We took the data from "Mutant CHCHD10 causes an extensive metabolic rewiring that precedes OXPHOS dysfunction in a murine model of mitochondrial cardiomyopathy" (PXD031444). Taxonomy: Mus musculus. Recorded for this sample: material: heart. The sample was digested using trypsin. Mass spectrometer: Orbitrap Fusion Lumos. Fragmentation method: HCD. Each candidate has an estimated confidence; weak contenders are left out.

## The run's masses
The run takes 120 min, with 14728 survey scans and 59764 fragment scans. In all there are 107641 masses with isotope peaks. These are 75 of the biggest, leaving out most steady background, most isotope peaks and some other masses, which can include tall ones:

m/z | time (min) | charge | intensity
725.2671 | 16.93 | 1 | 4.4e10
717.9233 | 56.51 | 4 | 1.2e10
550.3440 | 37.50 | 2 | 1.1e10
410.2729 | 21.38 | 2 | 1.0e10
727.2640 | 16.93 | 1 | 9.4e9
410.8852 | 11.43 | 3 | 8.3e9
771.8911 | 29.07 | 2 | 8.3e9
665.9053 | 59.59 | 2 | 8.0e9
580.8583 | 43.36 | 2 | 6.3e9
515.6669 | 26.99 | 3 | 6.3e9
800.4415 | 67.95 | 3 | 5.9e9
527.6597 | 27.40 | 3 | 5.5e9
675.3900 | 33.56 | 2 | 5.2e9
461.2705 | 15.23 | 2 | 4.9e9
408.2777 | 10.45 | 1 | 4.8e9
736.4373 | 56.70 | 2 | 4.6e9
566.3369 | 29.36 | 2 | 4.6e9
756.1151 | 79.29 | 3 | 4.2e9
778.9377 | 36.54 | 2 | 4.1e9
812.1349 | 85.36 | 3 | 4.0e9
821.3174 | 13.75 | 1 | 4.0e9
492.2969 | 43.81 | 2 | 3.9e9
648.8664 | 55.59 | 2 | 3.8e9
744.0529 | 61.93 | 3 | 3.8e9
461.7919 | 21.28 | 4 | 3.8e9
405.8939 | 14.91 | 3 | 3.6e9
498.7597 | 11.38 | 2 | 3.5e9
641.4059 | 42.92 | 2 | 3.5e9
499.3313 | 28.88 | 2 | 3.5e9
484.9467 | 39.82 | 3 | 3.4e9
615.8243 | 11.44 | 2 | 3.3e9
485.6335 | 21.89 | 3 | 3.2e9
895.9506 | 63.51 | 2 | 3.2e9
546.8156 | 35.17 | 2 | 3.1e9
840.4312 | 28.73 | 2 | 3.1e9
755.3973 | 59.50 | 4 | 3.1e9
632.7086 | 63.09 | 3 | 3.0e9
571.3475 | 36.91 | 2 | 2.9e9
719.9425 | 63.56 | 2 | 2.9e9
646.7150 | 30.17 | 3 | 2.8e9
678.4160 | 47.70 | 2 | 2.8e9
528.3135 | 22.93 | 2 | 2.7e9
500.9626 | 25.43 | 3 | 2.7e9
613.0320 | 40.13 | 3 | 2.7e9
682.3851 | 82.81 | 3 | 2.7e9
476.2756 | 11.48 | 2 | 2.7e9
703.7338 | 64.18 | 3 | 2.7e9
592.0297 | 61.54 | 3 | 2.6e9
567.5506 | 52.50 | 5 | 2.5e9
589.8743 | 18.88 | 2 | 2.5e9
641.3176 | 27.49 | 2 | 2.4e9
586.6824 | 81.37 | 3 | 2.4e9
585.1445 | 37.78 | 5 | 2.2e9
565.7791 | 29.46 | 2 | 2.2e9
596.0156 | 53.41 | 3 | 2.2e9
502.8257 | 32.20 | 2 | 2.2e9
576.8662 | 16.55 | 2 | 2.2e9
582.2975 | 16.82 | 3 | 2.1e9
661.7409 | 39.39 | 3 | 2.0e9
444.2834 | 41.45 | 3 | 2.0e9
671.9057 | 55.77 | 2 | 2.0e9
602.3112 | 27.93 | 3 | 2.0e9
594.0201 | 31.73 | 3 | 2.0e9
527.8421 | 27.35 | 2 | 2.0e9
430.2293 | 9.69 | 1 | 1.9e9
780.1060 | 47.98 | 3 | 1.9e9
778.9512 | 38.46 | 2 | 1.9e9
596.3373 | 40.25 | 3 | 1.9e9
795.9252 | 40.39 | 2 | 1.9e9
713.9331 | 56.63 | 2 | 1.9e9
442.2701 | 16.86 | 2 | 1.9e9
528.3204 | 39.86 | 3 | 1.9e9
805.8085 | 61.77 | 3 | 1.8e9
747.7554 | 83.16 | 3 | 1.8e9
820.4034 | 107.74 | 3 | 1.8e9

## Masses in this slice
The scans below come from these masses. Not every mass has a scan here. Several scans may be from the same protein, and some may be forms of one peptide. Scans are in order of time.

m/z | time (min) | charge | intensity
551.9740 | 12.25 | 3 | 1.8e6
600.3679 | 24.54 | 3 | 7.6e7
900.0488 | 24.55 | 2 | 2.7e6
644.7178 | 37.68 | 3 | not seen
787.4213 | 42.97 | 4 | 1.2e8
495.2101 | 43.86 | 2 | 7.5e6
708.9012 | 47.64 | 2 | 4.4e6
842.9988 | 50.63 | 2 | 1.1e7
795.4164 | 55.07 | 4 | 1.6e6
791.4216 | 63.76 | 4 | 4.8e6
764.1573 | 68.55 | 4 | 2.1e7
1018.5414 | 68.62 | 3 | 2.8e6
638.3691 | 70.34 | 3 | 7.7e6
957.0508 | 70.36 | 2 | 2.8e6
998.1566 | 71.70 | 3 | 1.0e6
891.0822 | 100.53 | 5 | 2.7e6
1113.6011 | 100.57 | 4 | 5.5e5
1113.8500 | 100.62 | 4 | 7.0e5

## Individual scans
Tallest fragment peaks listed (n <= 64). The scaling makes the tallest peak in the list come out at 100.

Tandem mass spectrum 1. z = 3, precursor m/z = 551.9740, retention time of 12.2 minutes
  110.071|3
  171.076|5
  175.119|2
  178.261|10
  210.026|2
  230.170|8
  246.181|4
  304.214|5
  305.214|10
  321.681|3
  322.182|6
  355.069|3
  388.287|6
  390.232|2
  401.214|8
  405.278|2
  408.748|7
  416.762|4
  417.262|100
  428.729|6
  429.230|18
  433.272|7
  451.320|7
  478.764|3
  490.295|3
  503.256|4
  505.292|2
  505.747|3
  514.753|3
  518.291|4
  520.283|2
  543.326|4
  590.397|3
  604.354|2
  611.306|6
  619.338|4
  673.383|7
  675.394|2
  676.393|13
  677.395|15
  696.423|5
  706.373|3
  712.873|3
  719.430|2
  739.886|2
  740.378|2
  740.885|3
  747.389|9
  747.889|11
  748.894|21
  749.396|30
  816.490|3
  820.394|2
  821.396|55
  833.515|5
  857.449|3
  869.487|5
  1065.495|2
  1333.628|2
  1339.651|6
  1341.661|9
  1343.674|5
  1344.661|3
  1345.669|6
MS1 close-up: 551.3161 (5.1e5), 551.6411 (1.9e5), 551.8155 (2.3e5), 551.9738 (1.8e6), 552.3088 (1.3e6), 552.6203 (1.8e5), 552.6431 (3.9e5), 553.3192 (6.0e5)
Interpretation: [+304.2071]-QGESDPERK[+304.2071]
Probability correct: 99%
Peak assignments: y2^2 = 304.21, tag ion = 305.21, a1 = 405.28, y4-NH3^2 = 408.75, y4^2 = 417.26, b1 = 433.27, y1 = 451.32, b2 = 490.30, y6^2 = 518.29, y2-NH3 = 590.40, b3 = 619.34, b4 = 706.37, y3-NH3 = 719.43, y4-NH3 = 816.49, b5 = 821.40, y4 = 833.52

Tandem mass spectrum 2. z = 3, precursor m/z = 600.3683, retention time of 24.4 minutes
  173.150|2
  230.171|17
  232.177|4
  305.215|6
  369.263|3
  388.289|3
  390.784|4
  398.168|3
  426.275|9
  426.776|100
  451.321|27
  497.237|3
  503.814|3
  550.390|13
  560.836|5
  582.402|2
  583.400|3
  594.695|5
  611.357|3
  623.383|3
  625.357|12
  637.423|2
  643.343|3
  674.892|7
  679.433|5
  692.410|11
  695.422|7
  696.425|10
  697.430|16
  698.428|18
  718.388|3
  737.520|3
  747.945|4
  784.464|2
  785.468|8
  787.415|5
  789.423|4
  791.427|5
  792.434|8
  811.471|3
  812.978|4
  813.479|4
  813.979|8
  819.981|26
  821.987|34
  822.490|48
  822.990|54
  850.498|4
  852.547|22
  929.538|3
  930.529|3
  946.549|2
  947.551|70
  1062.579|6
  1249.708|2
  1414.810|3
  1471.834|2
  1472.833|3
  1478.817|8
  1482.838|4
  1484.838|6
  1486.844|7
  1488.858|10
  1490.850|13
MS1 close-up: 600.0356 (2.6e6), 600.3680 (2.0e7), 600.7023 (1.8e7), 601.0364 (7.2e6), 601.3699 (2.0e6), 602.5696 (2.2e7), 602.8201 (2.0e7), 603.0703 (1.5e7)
Interpretation: [+304.2071]-K[+304.2071]DPGNEVK[+304.2071]
Probability correct: 99%
Peak assignments: tag ion = 305.22, b1^2 = 369.26, int(PGNE) = 398.17, b2^2 = 426.78, y1 = 451.32, int(PGNEV) = 497.24, b4^2 = 503.81, y2 = 550.39, b5^2 = 560.84, p-NH3^3 = 594.70, b6^2 = 625.36, b7^2 = 674.89, y3 = 679.43, b1 = 737.52, y5 = 850.50, b2 = 852.55, y6-H2O = 929.54, y6-NH3 = 930.53, y6 = 947.55, y7 = 1062.58, b6 = 1249.71

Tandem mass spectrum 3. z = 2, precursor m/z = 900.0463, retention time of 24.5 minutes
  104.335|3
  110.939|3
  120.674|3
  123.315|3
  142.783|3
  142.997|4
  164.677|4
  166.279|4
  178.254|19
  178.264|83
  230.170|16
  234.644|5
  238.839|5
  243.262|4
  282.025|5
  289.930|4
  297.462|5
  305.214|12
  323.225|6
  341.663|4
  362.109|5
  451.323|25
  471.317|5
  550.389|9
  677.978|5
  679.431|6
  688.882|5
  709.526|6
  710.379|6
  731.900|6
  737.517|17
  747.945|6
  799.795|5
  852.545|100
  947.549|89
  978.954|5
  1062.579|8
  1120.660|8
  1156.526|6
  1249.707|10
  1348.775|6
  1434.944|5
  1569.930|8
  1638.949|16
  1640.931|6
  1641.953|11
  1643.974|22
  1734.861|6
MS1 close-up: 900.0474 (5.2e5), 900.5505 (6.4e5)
Same neutral mass as scan 2, at another charge and at about the same time. Shared peaks include that scan's b1, b2, b6, y1, y2, y3, y6 and y7.
Interpretation: [+304.2071]-K[+304.2071]DPGNEVK[+304.2071]
Probability correct: 99%
Peak assignments: tag ion = 305.21, y1 = 451.32, y2 = 550.39, y3 = 679.43, a1 = 709.53, b1 = 737.52, b2 = 852.55, y6 = 947.55, y7 = 1062.58, b5 = 1120.66, b6 = 1249.71, b7 = 1348.78

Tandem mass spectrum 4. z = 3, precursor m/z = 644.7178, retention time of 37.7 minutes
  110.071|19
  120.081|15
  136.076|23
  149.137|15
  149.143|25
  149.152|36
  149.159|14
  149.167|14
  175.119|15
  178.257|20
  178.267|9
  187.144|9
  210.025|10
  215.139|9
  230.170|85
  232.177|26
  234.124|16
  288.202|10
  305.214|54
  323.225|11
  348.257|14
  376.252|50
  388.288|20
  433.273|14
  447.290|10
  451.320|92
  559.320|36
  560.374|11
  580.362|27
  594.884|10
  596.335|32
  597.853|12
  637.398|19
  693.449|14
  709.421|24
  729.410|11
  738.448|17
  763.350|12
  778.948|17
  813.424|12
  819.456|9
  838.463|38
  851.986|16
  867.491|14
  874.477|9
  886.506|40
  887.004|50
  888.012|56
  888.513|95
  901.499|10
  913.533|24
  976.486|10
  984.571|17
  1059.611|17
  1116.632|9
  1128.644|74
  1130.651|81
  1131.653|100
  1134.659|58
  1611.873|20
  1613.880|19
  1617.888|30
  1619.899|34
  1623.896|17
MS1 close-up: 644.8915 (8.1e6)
Interpretation: [+304.2071]-AGAK[+304.2071]EETWK[+304.2071]
Probability correct: 90%
Peak assignments: tag ion = 305.21, a1 = 348.26, b1 = 376.25, b2 = 433.27, y1 = 451.32, b6^2 = 597.85, y2 = 637.40, y3 = 738.45, y8^2 = 778.95, y4 = 867.49

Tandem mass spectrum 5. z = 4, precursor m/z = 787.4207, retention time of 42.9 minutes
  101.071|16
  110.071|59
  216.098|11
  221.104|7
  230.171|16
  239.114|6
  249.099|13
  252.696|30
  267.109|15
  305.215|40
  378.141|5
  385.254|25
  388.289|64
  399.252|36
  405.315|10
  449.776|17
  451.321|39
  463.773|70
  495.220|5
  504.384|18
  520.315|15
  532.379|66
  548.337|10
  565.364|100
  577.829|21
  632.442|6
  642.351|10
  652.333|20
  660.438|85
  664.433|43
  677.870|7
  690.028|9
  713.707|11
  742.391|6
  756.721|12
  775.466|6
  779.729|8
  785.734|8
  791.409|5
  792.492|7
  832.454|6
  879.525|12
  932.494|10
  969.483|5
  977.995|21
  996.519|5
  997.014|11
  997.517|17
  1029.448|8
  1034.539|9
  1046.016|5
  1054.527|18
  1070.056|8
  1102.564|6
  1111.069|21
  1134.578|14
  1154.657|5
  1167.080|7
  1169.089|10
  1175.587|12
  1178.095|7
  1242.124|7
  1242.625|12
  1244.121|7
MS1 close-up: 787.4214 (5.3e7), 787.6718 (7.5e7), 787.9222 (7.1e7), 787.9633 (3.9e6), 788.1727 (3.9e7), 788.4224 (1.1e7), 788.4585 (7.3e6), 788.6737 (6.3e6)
Interpretation: [+304.2071]-QATEGPC[+57.0215]NMPK[+304.2071]PGMLDFVNK[+304.2071]
Probability correct: 90%
Peak assignments: imm(Q) = 101.07, tag ion = 305.22, y1 = 451.32, y5^2 = 463.77, y6^2 = 520.32, y2-NH3 = 548.34, y2 = 565.36, y3 = 664.43, b5 = 791.41, b14-NH3^2 = 1046.02, b14^2 = 1054.53, b15-NH3^2 = 1102.56, b15^2 = 1111.07, b17^2 = 1242.12, b17^2 13C = 1242.63

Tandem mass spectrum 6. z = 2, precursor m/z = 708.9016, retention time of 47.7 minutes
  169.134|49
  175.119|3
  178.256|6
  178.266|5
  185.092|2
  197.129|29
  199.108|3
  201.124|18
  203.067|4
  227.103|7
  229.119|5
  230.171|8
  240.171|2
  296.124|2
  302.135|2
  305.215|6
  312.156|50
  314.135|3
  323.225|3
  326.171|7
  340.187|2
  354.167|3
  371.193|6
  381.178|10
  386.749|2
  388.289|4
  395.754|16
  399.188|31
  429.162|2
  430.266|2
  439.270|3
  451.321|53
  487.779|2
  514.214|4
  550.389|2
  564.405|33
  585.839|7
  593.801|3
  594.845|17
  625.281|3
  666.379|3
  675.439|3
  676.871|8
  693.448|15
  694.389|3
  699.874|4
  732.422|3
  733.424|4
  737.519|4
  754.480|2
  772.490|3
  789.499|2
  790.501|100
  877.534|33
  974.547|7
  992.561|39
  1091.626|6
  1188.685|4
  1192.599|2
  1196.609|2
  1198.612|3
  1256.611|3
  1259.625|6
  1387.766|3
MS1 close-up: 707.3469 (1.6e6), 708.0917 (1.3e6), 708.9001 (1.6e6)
Interpretation: DIPVDSPELK[+304.2071]
Probability correct: 99%
Peak assignments: int(PV-CO) = 169.13, int(SP) = 185.09, int(PV) = 197.13, int(PE-CO) = 199.11, a2 = 201.12, int(DS) = 203.07, int(PE) = 227.10, b2 = 229.12, int(SPE-H2O) = 296.12, int(VDS) = 302.14, tag ion = 305.22, int(PVD) = 312.16, int(SPE) = 314.14, b3 = 326.17, int(PEL) = 340.19, int(PVDS) = 399.19, int(DSPE) = 429.16, y5-H2O^2 = 430.27, y5^2 = 439.27, y1 = 451.32, y6-H2O^2 = 487.78, y2 = 564.41, y8-H2O^2 = 585.84, y8^2 = 594.85, int(PVDSPE) = 625.28, y3-H2O = 675.44, y3 = 693.45, y4-H2O = 772.49, y4 = 790.50, y5 = 877.53, y6-H2O = 974.55, y6 = 992.56, y7 = 1091.63, y8 = 1188.69

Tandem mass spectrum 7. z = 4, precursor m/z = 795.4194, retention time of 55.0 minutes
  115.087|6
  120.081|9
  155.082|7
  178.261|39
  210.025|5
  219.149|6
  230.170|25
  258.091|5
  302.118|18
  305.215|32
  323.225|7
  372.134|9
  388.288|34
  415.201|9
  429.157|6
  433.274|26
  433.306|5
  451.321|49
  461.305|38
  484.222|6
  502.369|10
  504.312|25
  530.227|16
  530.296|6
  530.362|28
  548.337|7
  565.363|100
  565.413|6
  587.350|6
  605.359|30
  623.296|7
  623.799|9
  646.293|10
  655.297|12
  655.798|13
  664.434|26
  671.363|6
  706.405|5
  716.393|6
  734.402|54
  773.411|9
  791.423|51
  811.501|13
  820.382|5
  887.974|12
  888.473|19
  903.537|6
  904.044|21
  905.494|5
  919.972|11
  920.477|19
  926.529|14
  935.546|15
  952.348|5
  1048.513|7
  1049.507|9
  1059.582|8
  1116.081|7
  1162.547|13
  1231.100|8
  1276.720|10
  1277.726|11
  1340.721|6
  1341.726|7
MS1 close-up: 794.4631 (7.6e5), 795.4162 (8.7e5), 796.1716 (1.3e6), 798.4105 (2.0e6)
Compared with scan 5, this peptide measures about 31.99 Da heavier. Shared peaks include that scan's b5, y1, y2 and y3.
Interpretation: [+304.2071]-QATEGPC[+57.0215]NM[+15.9949]PK[+304.2071]PGM[+15.9949]LDFVNK[+304.2071]
Probability correct: 98%
Peak assignments: imm(F) = 120.08, int(GP) = 155.08, int(PC[+57.0215]) = 258.09, int(PGM[+15.9949]) = 302.12, tag ion = 305.22, int(PC[+57.0215]N) = 372.13, int(PGM[+15.9949]L) = 415.20, int(GPC[+57.0215]N) = 429.16, b1 = 433.27, y1 = 451.32, int(PK[+304.2071]-CO) = 502.37, b2 = 504.31, int(PGM[+15.9949]LD) = 530.23, int(PK[+304.2071]) = 530.36, y2-NH3 = 548.34, y2 = 565.36, b3-H2O = 587.35, b3 = 605.36, y3 = 664.43, a4 = 706.41, b4-H2O = 716.39, b4 = 734.40, b5-H2O = 773.41, b5 = 791.42, y4 = 811.50, b6 = 888.47, b11^2 = 919.97, b11^2 13C = 920.48, y5 = 926.53, y11^2 = 935.55, b7 = 1048.51, b8 = 1162.55, y9-CH4SO = 1276.72, y9-CH4SO 13C = 1277.73, y9 = 1340.72, y9 13C = 1341.73

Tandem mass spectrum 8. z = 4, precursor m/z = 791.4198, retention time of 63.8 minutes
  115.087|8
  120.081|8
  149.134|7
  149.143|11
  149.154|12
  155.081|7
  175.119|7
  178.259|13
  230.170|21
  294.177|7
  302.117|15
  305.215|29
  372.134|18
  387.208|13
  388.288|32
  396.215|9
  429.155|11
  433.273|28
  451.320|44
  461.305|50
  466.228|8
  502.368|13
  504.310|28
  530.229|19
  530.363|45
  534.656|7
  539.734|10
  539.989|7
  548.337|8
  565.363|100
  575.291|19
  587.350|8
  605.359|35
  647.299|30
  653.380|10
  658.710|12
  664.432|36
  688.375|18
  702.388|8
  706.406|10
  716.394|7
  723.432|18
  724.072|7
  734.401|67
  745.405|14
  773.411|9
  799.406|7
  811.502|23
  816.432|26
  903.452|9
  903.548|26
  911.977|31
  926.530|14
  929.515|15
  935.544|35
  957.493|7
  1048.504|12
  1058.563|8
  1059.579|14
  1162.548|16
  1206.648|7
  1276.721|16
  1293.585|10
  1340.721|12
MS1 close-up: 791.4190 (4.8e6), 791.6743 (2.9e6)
Relative to scan 7, the neutral mass is about 16.00 Da lighter. Recurring here: scan 7's b8, y1, y2, y3, y4, y5, y9 and y11^2. Shifted by that mass, divided by the ion's charge: scan 7's b11^2 to 911.98.
Interpretation: [+304.2071]-QATEGPC[+57.0215]NMPK[+304.2071]PGM[+15.9949]LDFVNK[+304.2071]
Probability correct: 98%
Peak assignments: imm(F) = 120.08, int(GP) = 155.08, int(PGM[+15.9949]) = 302.12, tag ion = 305.22, int(PC[+57.0215]N) = 372.13, int(GPC[+57.0215]N) = 429.16, b1 = 433.27, y1 = 451.32, int(PK[+304.2071]-CO) = 502.37, b2 = 504.31, int(PGM[+15.9949]LD) = 530.23, int(PK[+304.2071]) = 530.36, y2-NH3 = 548.34, y2 = 565.36, b3-H2O = 587.35, b3 = 605.36, y3 = 664.43, a4 = 706.41, b4-H2O = 716.39, b4 = 734.40, b5-H2O = 773.41, y4 = 811.50, y11-CH4SO^2 = 903.55, b11^2 = 911.98, y5 = 926.53, y11^2 = 935.54, b7 = 1048.50, b8 = 1162.55, y9-CH4SO = 1276.72, b9 = 1293.59, y9 = 1340.72

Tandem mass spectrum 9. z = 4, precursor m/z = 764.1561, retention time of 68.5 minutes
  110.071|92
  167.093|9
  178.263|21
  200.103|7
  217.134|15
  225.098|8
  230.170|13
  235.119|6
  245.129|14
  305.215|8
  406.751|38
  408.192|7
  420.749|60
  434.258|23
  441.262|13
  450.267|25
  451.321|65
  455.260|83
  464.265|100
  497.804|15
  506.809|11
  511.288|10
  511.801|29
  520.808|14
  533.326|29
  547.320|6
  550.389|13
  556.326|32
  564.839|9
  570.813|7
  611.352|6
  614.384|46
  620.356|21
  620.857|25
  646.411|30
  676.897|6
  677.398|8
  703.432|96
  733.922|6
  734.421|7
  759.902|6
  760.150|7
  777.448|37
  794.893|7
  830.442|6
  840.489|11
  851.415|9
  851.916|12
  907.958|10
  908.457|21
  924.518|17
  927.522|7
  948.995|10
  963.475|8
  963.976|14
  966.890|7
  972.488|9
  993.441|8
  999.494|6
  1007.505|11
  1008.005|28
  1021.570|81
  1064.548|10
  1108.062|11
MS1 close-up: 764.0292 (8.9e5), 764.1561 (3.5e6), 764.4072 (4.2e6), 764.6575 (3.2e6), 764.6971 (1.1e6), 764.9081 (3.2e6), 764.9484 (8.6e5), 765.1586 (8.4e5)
Interpretation: [+304.2071]-EVLGHSIAQLNAENDHPFYYK[+304.2071]
Probability correct: 99%
Peak assignments: imm(H) = 110.07, int(AQ) = 200.10, int(PF-CO) = 217.13, int(HS) = 225.10, int(HP) = 235.12, int(PF) = 245.13, tag ion = 305.22, int(PFY) = 408.19, b5^2 = 420.75, b1 = 434.26, y1 = 451.32, b6-H2O^2 = 455.26, b6^2 = 464.27, y5^2 = 511.29, b7-H2O^2 = 511.80, b7^2 = 520.81, b2 = 533.33, b8-H2O^2 = 547.32, b8^2 = 556.33, b9-H2O^2 = 611.35, y2 = 614.38, b9^2 = 620.36, b9^2 13C = 620.86, b3 = 646.41, b10^2 = 676.90, b10^2 13C = 677.40, b4 = 703.43, b11^2 = 733.92, b11^2 13C = 734.42, p-NH3^4 = 759.90, p-NH3^4 13C = 760.15, y3 = 777.45, b5 = 840.49, y11^2 = 851.42, y11^2 13C = 851.92, y12^2 = 907.96, y12^2 13C = 908.46, y4 = 924.52, b6 = 927.52, y13-NH3^2 = 963.48, y13-NH3^2 13C = 963.98, y14^2 = 1007.51, y5 = 1021.57

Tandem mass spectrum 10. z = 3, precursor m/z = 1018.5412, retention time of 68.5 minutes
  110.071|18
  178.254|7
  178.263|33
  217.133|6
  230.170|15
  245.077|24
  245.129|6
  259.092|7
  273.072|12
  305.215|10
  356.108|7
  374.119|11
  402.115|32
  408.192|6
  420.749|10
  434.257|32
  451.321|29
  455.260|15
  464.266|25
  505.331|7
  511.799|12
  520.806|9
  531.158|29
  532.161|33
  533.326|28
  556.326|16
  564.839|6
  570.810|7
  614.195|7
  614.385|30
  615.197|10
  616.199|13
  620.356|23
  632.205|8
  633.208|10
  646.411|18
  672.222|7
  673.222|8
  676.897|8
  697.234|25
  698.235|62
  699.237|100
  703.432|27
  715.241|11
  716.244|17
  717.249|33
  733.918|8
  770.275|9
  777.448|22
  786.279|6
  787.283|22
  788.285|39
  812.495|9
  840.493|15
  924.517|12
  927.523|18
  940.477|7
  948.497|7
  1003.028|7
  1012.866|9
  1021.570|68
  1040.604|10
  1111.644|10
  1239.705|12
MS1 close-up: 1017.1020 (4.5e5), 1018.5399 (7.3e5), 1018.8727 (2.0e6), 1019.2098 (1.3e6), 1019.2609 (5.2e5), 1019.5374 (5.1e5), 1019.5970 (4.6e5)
The same neutral mass as scan 9, in a different charge state and at about the same time. Shared peaks include that scan's b9^2, b10^2, b11^2, y1, y2, y3, y4 and y5.
Interpretation: [+304.2071]-EVLGHSIAQLNAENDHPFYYK[+304.2071]
Probability correct: 99%
Peak assignments: imm(H) = 110.07, int(PF-CO) = 217.13, int(PF) = 245.13, tag ion = 305.22, int(PFY) = 408.19, b5^2 = 420.75, b1 = 434.26, y1 = 451.32, b6-H2O^2 = 455.26, b6^2 = 464.27, a2 = 505.33, b7-H2O^2 = 511.80, b7^2 = 520.81, b2 = 533.33, b8^2 = 556.33, y2 = 614.39, b9^2 = 620.36, b3 = 646.41, b10^2 = 676.90, b4 = 703.43, b11^2 = 733.92, y3 = 777.45, a5 = 812.50, b5 = 840.49, y4 = 924.52, b6 = 927.52, b15^2 = 948.50, p-NH3^3 = 1012.87, y5 = 1021.57, b7 = 1040.60, b8 = 1111.64, b9 = 1239.71

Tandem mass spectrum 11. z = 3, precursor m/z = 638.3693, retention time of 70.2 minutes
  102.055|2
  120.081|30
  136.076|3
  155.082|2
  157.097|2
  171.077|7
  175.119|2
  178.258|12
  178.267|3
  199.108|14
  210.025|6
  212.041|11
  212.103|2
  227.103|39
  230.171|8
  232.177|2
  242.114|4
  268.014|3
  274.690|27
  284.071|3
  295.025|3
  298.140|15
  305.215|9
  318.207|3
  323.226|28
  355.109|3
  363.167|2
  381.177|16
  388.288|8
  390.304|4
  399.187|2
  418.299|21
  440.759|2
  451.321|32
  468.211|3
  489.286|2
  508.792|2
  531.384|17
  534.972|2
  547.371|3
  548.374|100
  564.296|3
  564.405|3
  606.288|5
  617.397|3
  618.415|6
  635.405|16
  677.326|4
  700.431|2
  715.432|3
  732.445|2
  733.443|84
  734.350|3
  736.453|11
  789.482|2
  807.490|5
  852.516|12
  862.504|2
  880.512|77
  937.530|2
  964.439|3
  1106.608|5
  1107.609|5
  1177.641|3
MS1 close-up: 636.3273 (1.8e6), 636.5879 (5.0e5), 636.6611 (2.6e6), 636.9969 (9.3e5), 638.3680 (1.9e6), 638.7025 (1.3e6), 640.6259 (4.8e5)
Interpretation: [+304.2071]-LISDFPEATSPK[+304.2071]
Probability correct: 99%
Peak assignments: imm(E) = 102.06, imm(F) = 120.08, int(PE-CO) = 199.11, int(PE) = 227.10, y2^2 = 274.69, int(PEA) = 298.14, tag ion = 305.22, y3^2 = 318.21, a1 = 390.30, int(PEAT) = 399.19, b1 = 418.30, y1 = 451.32, b2 = 531.38, y2 = 548.37, y3-H2O = 617.40, b3 = 618.42, y3 = 635.41, b4-H2O = 715.43, b4 = 733.44, y4 = 736.45, y5-H2O = 789.48, y5 = 807.49, a5 = 852.52, b5-H2O = 862.50, b5 = 880.51, b7 = 1106.61, b7 13C = 1107.61, b8 = 1177.64

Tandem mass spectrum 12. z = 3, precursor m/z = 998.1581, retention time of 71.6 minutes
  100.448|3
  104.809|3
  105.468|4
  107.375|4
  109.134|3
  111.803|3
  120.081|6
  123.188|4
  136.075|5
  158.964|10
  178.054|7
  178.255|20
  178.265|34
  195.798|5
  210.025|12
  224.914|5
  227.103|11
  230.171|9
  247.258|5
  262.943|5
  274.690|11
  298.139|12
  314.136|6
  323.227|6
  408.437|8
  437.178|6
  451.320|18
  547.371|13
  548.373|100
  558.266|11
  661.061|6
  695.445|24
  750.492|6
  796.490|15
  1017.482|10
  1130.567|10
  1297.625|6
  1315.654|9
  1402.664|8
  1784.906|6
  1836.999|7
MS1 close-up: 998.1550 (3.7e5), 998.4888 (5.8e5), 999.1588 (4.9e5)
Interpretation: ATFHTPFSQLGQSPEAC[+57.0215]SSYTFPK[+304.2071]
Probability correct: 90%
Peak assignments: imm(F) = 120.08, imm(Y) = 136.08, int(PE) = 227.10, y2^2 = 274.69, int(PEA) = 298.14, int(SPE) = 314.14, y1 = 451.32, y2 = 548.37, b5 = 558.27, y3 = 695.45, y4 = 796.49, b9 = 1017.48, b10 = 1130.57, b12-H2O = 1297.63, b12 = 1315.65, b13 = 1402.66

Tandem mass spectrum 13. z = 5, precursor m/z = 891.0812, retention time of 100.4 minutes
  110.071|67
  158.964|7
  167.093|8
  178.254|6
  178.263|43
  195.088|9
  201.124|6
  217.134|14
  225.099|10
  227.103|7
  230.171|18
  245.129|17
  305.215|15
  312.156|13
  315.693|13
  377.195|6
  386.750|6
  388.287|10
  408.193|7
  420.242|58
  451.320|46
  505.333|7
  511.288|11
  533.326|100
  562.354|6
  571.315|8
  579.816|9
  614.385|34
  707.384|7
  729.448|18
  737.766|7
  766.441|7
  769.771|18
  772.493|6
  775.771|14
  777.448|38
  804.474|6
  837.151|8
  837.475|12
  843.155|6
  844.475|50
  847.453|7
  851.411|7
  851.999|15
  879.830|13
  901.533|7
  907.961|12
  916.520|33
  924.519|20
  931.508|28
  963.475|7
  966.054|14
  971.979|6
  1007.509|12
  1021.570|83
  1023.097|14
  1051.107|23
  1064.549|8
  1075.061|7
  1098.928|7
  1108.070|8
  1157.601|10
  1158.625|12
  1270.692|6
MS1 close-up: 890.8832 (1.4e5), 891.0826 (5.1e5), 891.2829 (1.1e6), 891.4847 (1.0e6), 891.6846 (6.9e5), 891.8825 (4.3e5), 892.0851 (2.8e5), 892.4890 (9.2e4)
Relative to scan 10, the neutral mass is about 1397.77 Da heavier. Shared peaks include scan 10's y1, y2, y3, y4 and y5.
Interpretation: [+304.2071]-DIPVDSPELK[+304.2071]EVLGHSIAQLNAENDHPFYYK[+304.2071]
Probability correct: 99%
Peak assignments: imm(H) = 110.07, int(GH-CO) = 167.09, int(GH) = 195.09, int(SI) = 201.12, int(PF-CO) = 217.13, int(HS) = 225.10, int(PE) = 227.10, int(PF) = 245.13, tag ion = 305.22, int(PVD) = 312.16, int(PFY) = 408.19, b1 = 420.24, y1 = 451.32, a2 = 505.33, y5^2 = 511.29, b2 = 533.33, int(K[+304.2071]E) = 562.35, y6^2 = 579.82, y2 = 614.39, b4 = 729.45, int(PELK[+304.2071]) = 772.49, b16^3 = 775.77, y3 = 777.45, b18^3 = 837.15, b5 = 844.48, y11^2 = 851.41, b10^2 = 852.00, b19^3 = 879.83, int(PELK[+304.2071]E) = 901.53, y12^2 = 907.96, b11^2 = 916.52, y4 = 924.52, b6 = 931.51, y13-NH3^2 = 963.48, b12^2 = 966.05, y13^2 = 971.98, y14^2 = 1007.51, y5 = 1021.57, b14^2 = 1051.11, y23^3 = 1098.93, b8 = 1157.60, y6 = 1158.63, b9 = 1270.69

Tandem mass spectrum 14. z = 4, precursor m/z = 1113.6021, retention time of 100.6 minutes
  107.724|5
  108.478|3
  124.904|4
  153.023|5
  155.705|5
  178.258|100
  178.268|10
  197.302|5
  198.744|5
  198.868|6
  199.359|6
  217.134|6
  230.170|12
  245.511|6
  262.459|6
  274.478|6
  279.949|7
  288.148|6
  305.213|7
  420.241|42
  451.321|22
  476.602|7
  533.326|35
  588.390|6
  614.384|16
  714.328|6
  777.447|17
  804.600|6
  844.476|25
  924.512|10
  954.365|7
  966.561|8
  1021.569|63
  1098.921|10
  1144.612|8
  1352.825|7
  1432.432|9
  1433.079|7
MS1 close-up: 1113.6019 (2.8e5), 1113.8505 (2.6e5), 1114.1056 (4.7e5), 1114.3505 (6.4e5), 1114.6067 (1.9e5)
The same neutral mass as scan 13, at another charge and at about the same time. Shared peaks include scan 13's b2, b5, y1, y2, y3, y4, y5 and y23^3.
Interpretation: [+304.2071]-DIPVDSPELK[+304.2071]EVLGHSIAQLNAENDHPFYYK[+304.2071]
Probability correct: 90%
Peak assignments: tag ion = 305.21, b1 = 420.24, y1 = 451.32, b2 = 533.33, y2 = 614.38, y3 = 777.45, b5 = 844.48, y4 = 924.51, y5 = 1021.57, y23^3 = 1098.92

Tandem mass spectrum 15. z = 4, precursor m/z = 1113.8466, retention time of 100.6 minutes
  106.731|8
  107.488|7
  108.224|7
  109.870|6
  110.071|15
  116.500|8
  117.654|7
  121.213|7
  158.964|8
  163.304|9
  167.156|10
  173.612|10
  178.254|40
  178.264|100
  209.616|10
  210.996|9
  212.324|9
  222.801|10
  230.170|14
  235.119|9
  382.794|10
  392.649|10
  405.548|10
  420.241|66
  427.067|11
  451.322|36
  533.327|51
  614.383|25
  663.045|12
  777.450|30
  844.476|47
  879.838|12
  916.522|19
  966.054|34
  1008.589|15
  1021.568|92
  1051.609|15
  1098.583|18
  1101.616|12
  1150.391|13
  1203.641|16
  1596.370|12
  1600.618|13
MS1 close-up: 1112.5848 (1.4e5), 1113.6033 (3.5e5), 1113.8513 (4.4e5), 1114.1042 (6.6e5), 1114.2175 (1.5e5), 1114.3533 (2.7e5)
Interpretation: [+304.2071]-DIPVDSPELK[+304.2071]EVLGHSIAQLNAEN[+0.9840]DHPFYYK[+304.2071]
Probability correct: 35%
Runners-up: [+304.2071]-DIPVDSPELK[+304.2071]EVLGHSIAQLN[+0.9840]AENDHPFYYK[+304.2071] - 30%; [+304.2071]-DIPVDSPELK[+304.2071]EVLGHSIAQLNAENDHPFYYK[+304.2071] selected as M+1 - 10%; [+304.2071]-DIPVDSPELK[+304.2071]EVLGHSIAQ[+0.9840]LNAENDHPFYYK[+304.2071] - 10%
Deamidation and a 13C precursor both add about 1 Da.
Peak assignments, assuming the first: imm(H) = 110.07, int(HP) = 235.12, b1 = 420.24, y1 = 451.32, b2 = 533.33, y2 = 614.38, y3 = 777.45, b5 = 844.48, b19^3 = 879.84, b11^2 = 916.52, b12^2 = 966.05, y5 = 1021.57, y26^3 = 1203.64

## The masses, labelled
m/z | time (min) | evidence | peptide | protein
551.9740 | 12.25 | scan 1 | [+304.2071]-QGESDPERK[+304.2071] | Cul3
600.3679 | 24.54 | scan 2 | [+304.2071]-K[+304.2071]DPGNEVK[+304.2071] | Eci2
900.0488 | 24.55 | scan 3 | [+304.2071]-K[+304.2071]DPGNEVK[+304.2071] | Eci2
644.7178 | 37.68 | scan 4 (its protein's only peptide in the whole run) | [+304.2071]-AGAK[+304.2071]EETWK[+304.2071] | Abcc1 (rests on one peptide)
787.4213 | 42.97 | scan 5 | [+304.2071]-QATEGPC[+57.0215]NMPK[+304.2071]PGMLDFVNK[+304.2071] | Eci2
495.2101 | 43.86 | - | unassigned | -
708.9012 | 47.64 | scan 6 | DIPVDSPELK[+304.2071] | Kng1
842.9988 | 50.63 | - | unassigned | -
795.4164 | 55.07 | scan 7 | [+304.2071]-QATEGPC[+57.0215]NM[+15.9949]PK[+304.2071]PGM[+15.9949]LDFVNK[+304.2071] | Eci2
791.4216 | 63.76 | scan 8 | [+304.2071]-QATEGPC[+57.0215]NMPK[+304.2071]PGM[+15.9949]LDFVNK[+304.2071] | Eci2
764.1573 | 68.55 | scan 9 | [+304.2071]-EVLGHSIAQLNAENDHPFYYK[+304.2071] | Kng1
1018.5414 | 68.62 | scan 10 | [+304.2071]-EVLGHSIAQLNAENDHPFYYK[+304.2071] | Kng1
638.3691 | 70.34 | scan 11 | [+304.2071]-LISDFPEATSPK[+304.2071] | Kng1
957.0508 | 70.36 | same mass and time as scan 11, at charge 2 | [+304.2071]-LISDFPEATSPK[+304.2071] | Kng1
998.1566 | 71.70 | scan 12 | ATFHTPFSQLGQSPEAC[+57.0215]SSYTFPK[+304.2071] | Eci2
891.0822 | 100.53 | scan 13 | [+304.2071]-DIPVDSPELK[+304.2071]EVLGHSIAQLNAENDHPFYYK[+304.2071] | Kng1
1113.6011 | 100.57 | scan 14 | [+304.2071]-DIPVDSPELK[+304.2071]EVLGHSIAQLNAENDHPFYYK[+304.2071] | Kng1
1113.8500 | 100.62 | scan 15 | [+304.2071]-DIPVDSPELK[+304.2071]EVLGHSIAQLNAEN[+0.9840]DHPFYYK[+304.2071] (uncertain) | Kng1

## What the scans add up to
- Scans 2, 3, 5, 7, 8 and 12: 3 peptides of Enoyl-CoA delta isomerase 2 (Eci2, Q9WUR2). These scans cover residues 53-60, 69-88 and 263-286 of its 391 residues.
- Scans 6, 9, 10, 11, 13, 14 and 15: 4 peptides of Kininogen-1 (Kng1, O08677). These scans cover residues 269-299 and 619-630 of its 661 residues.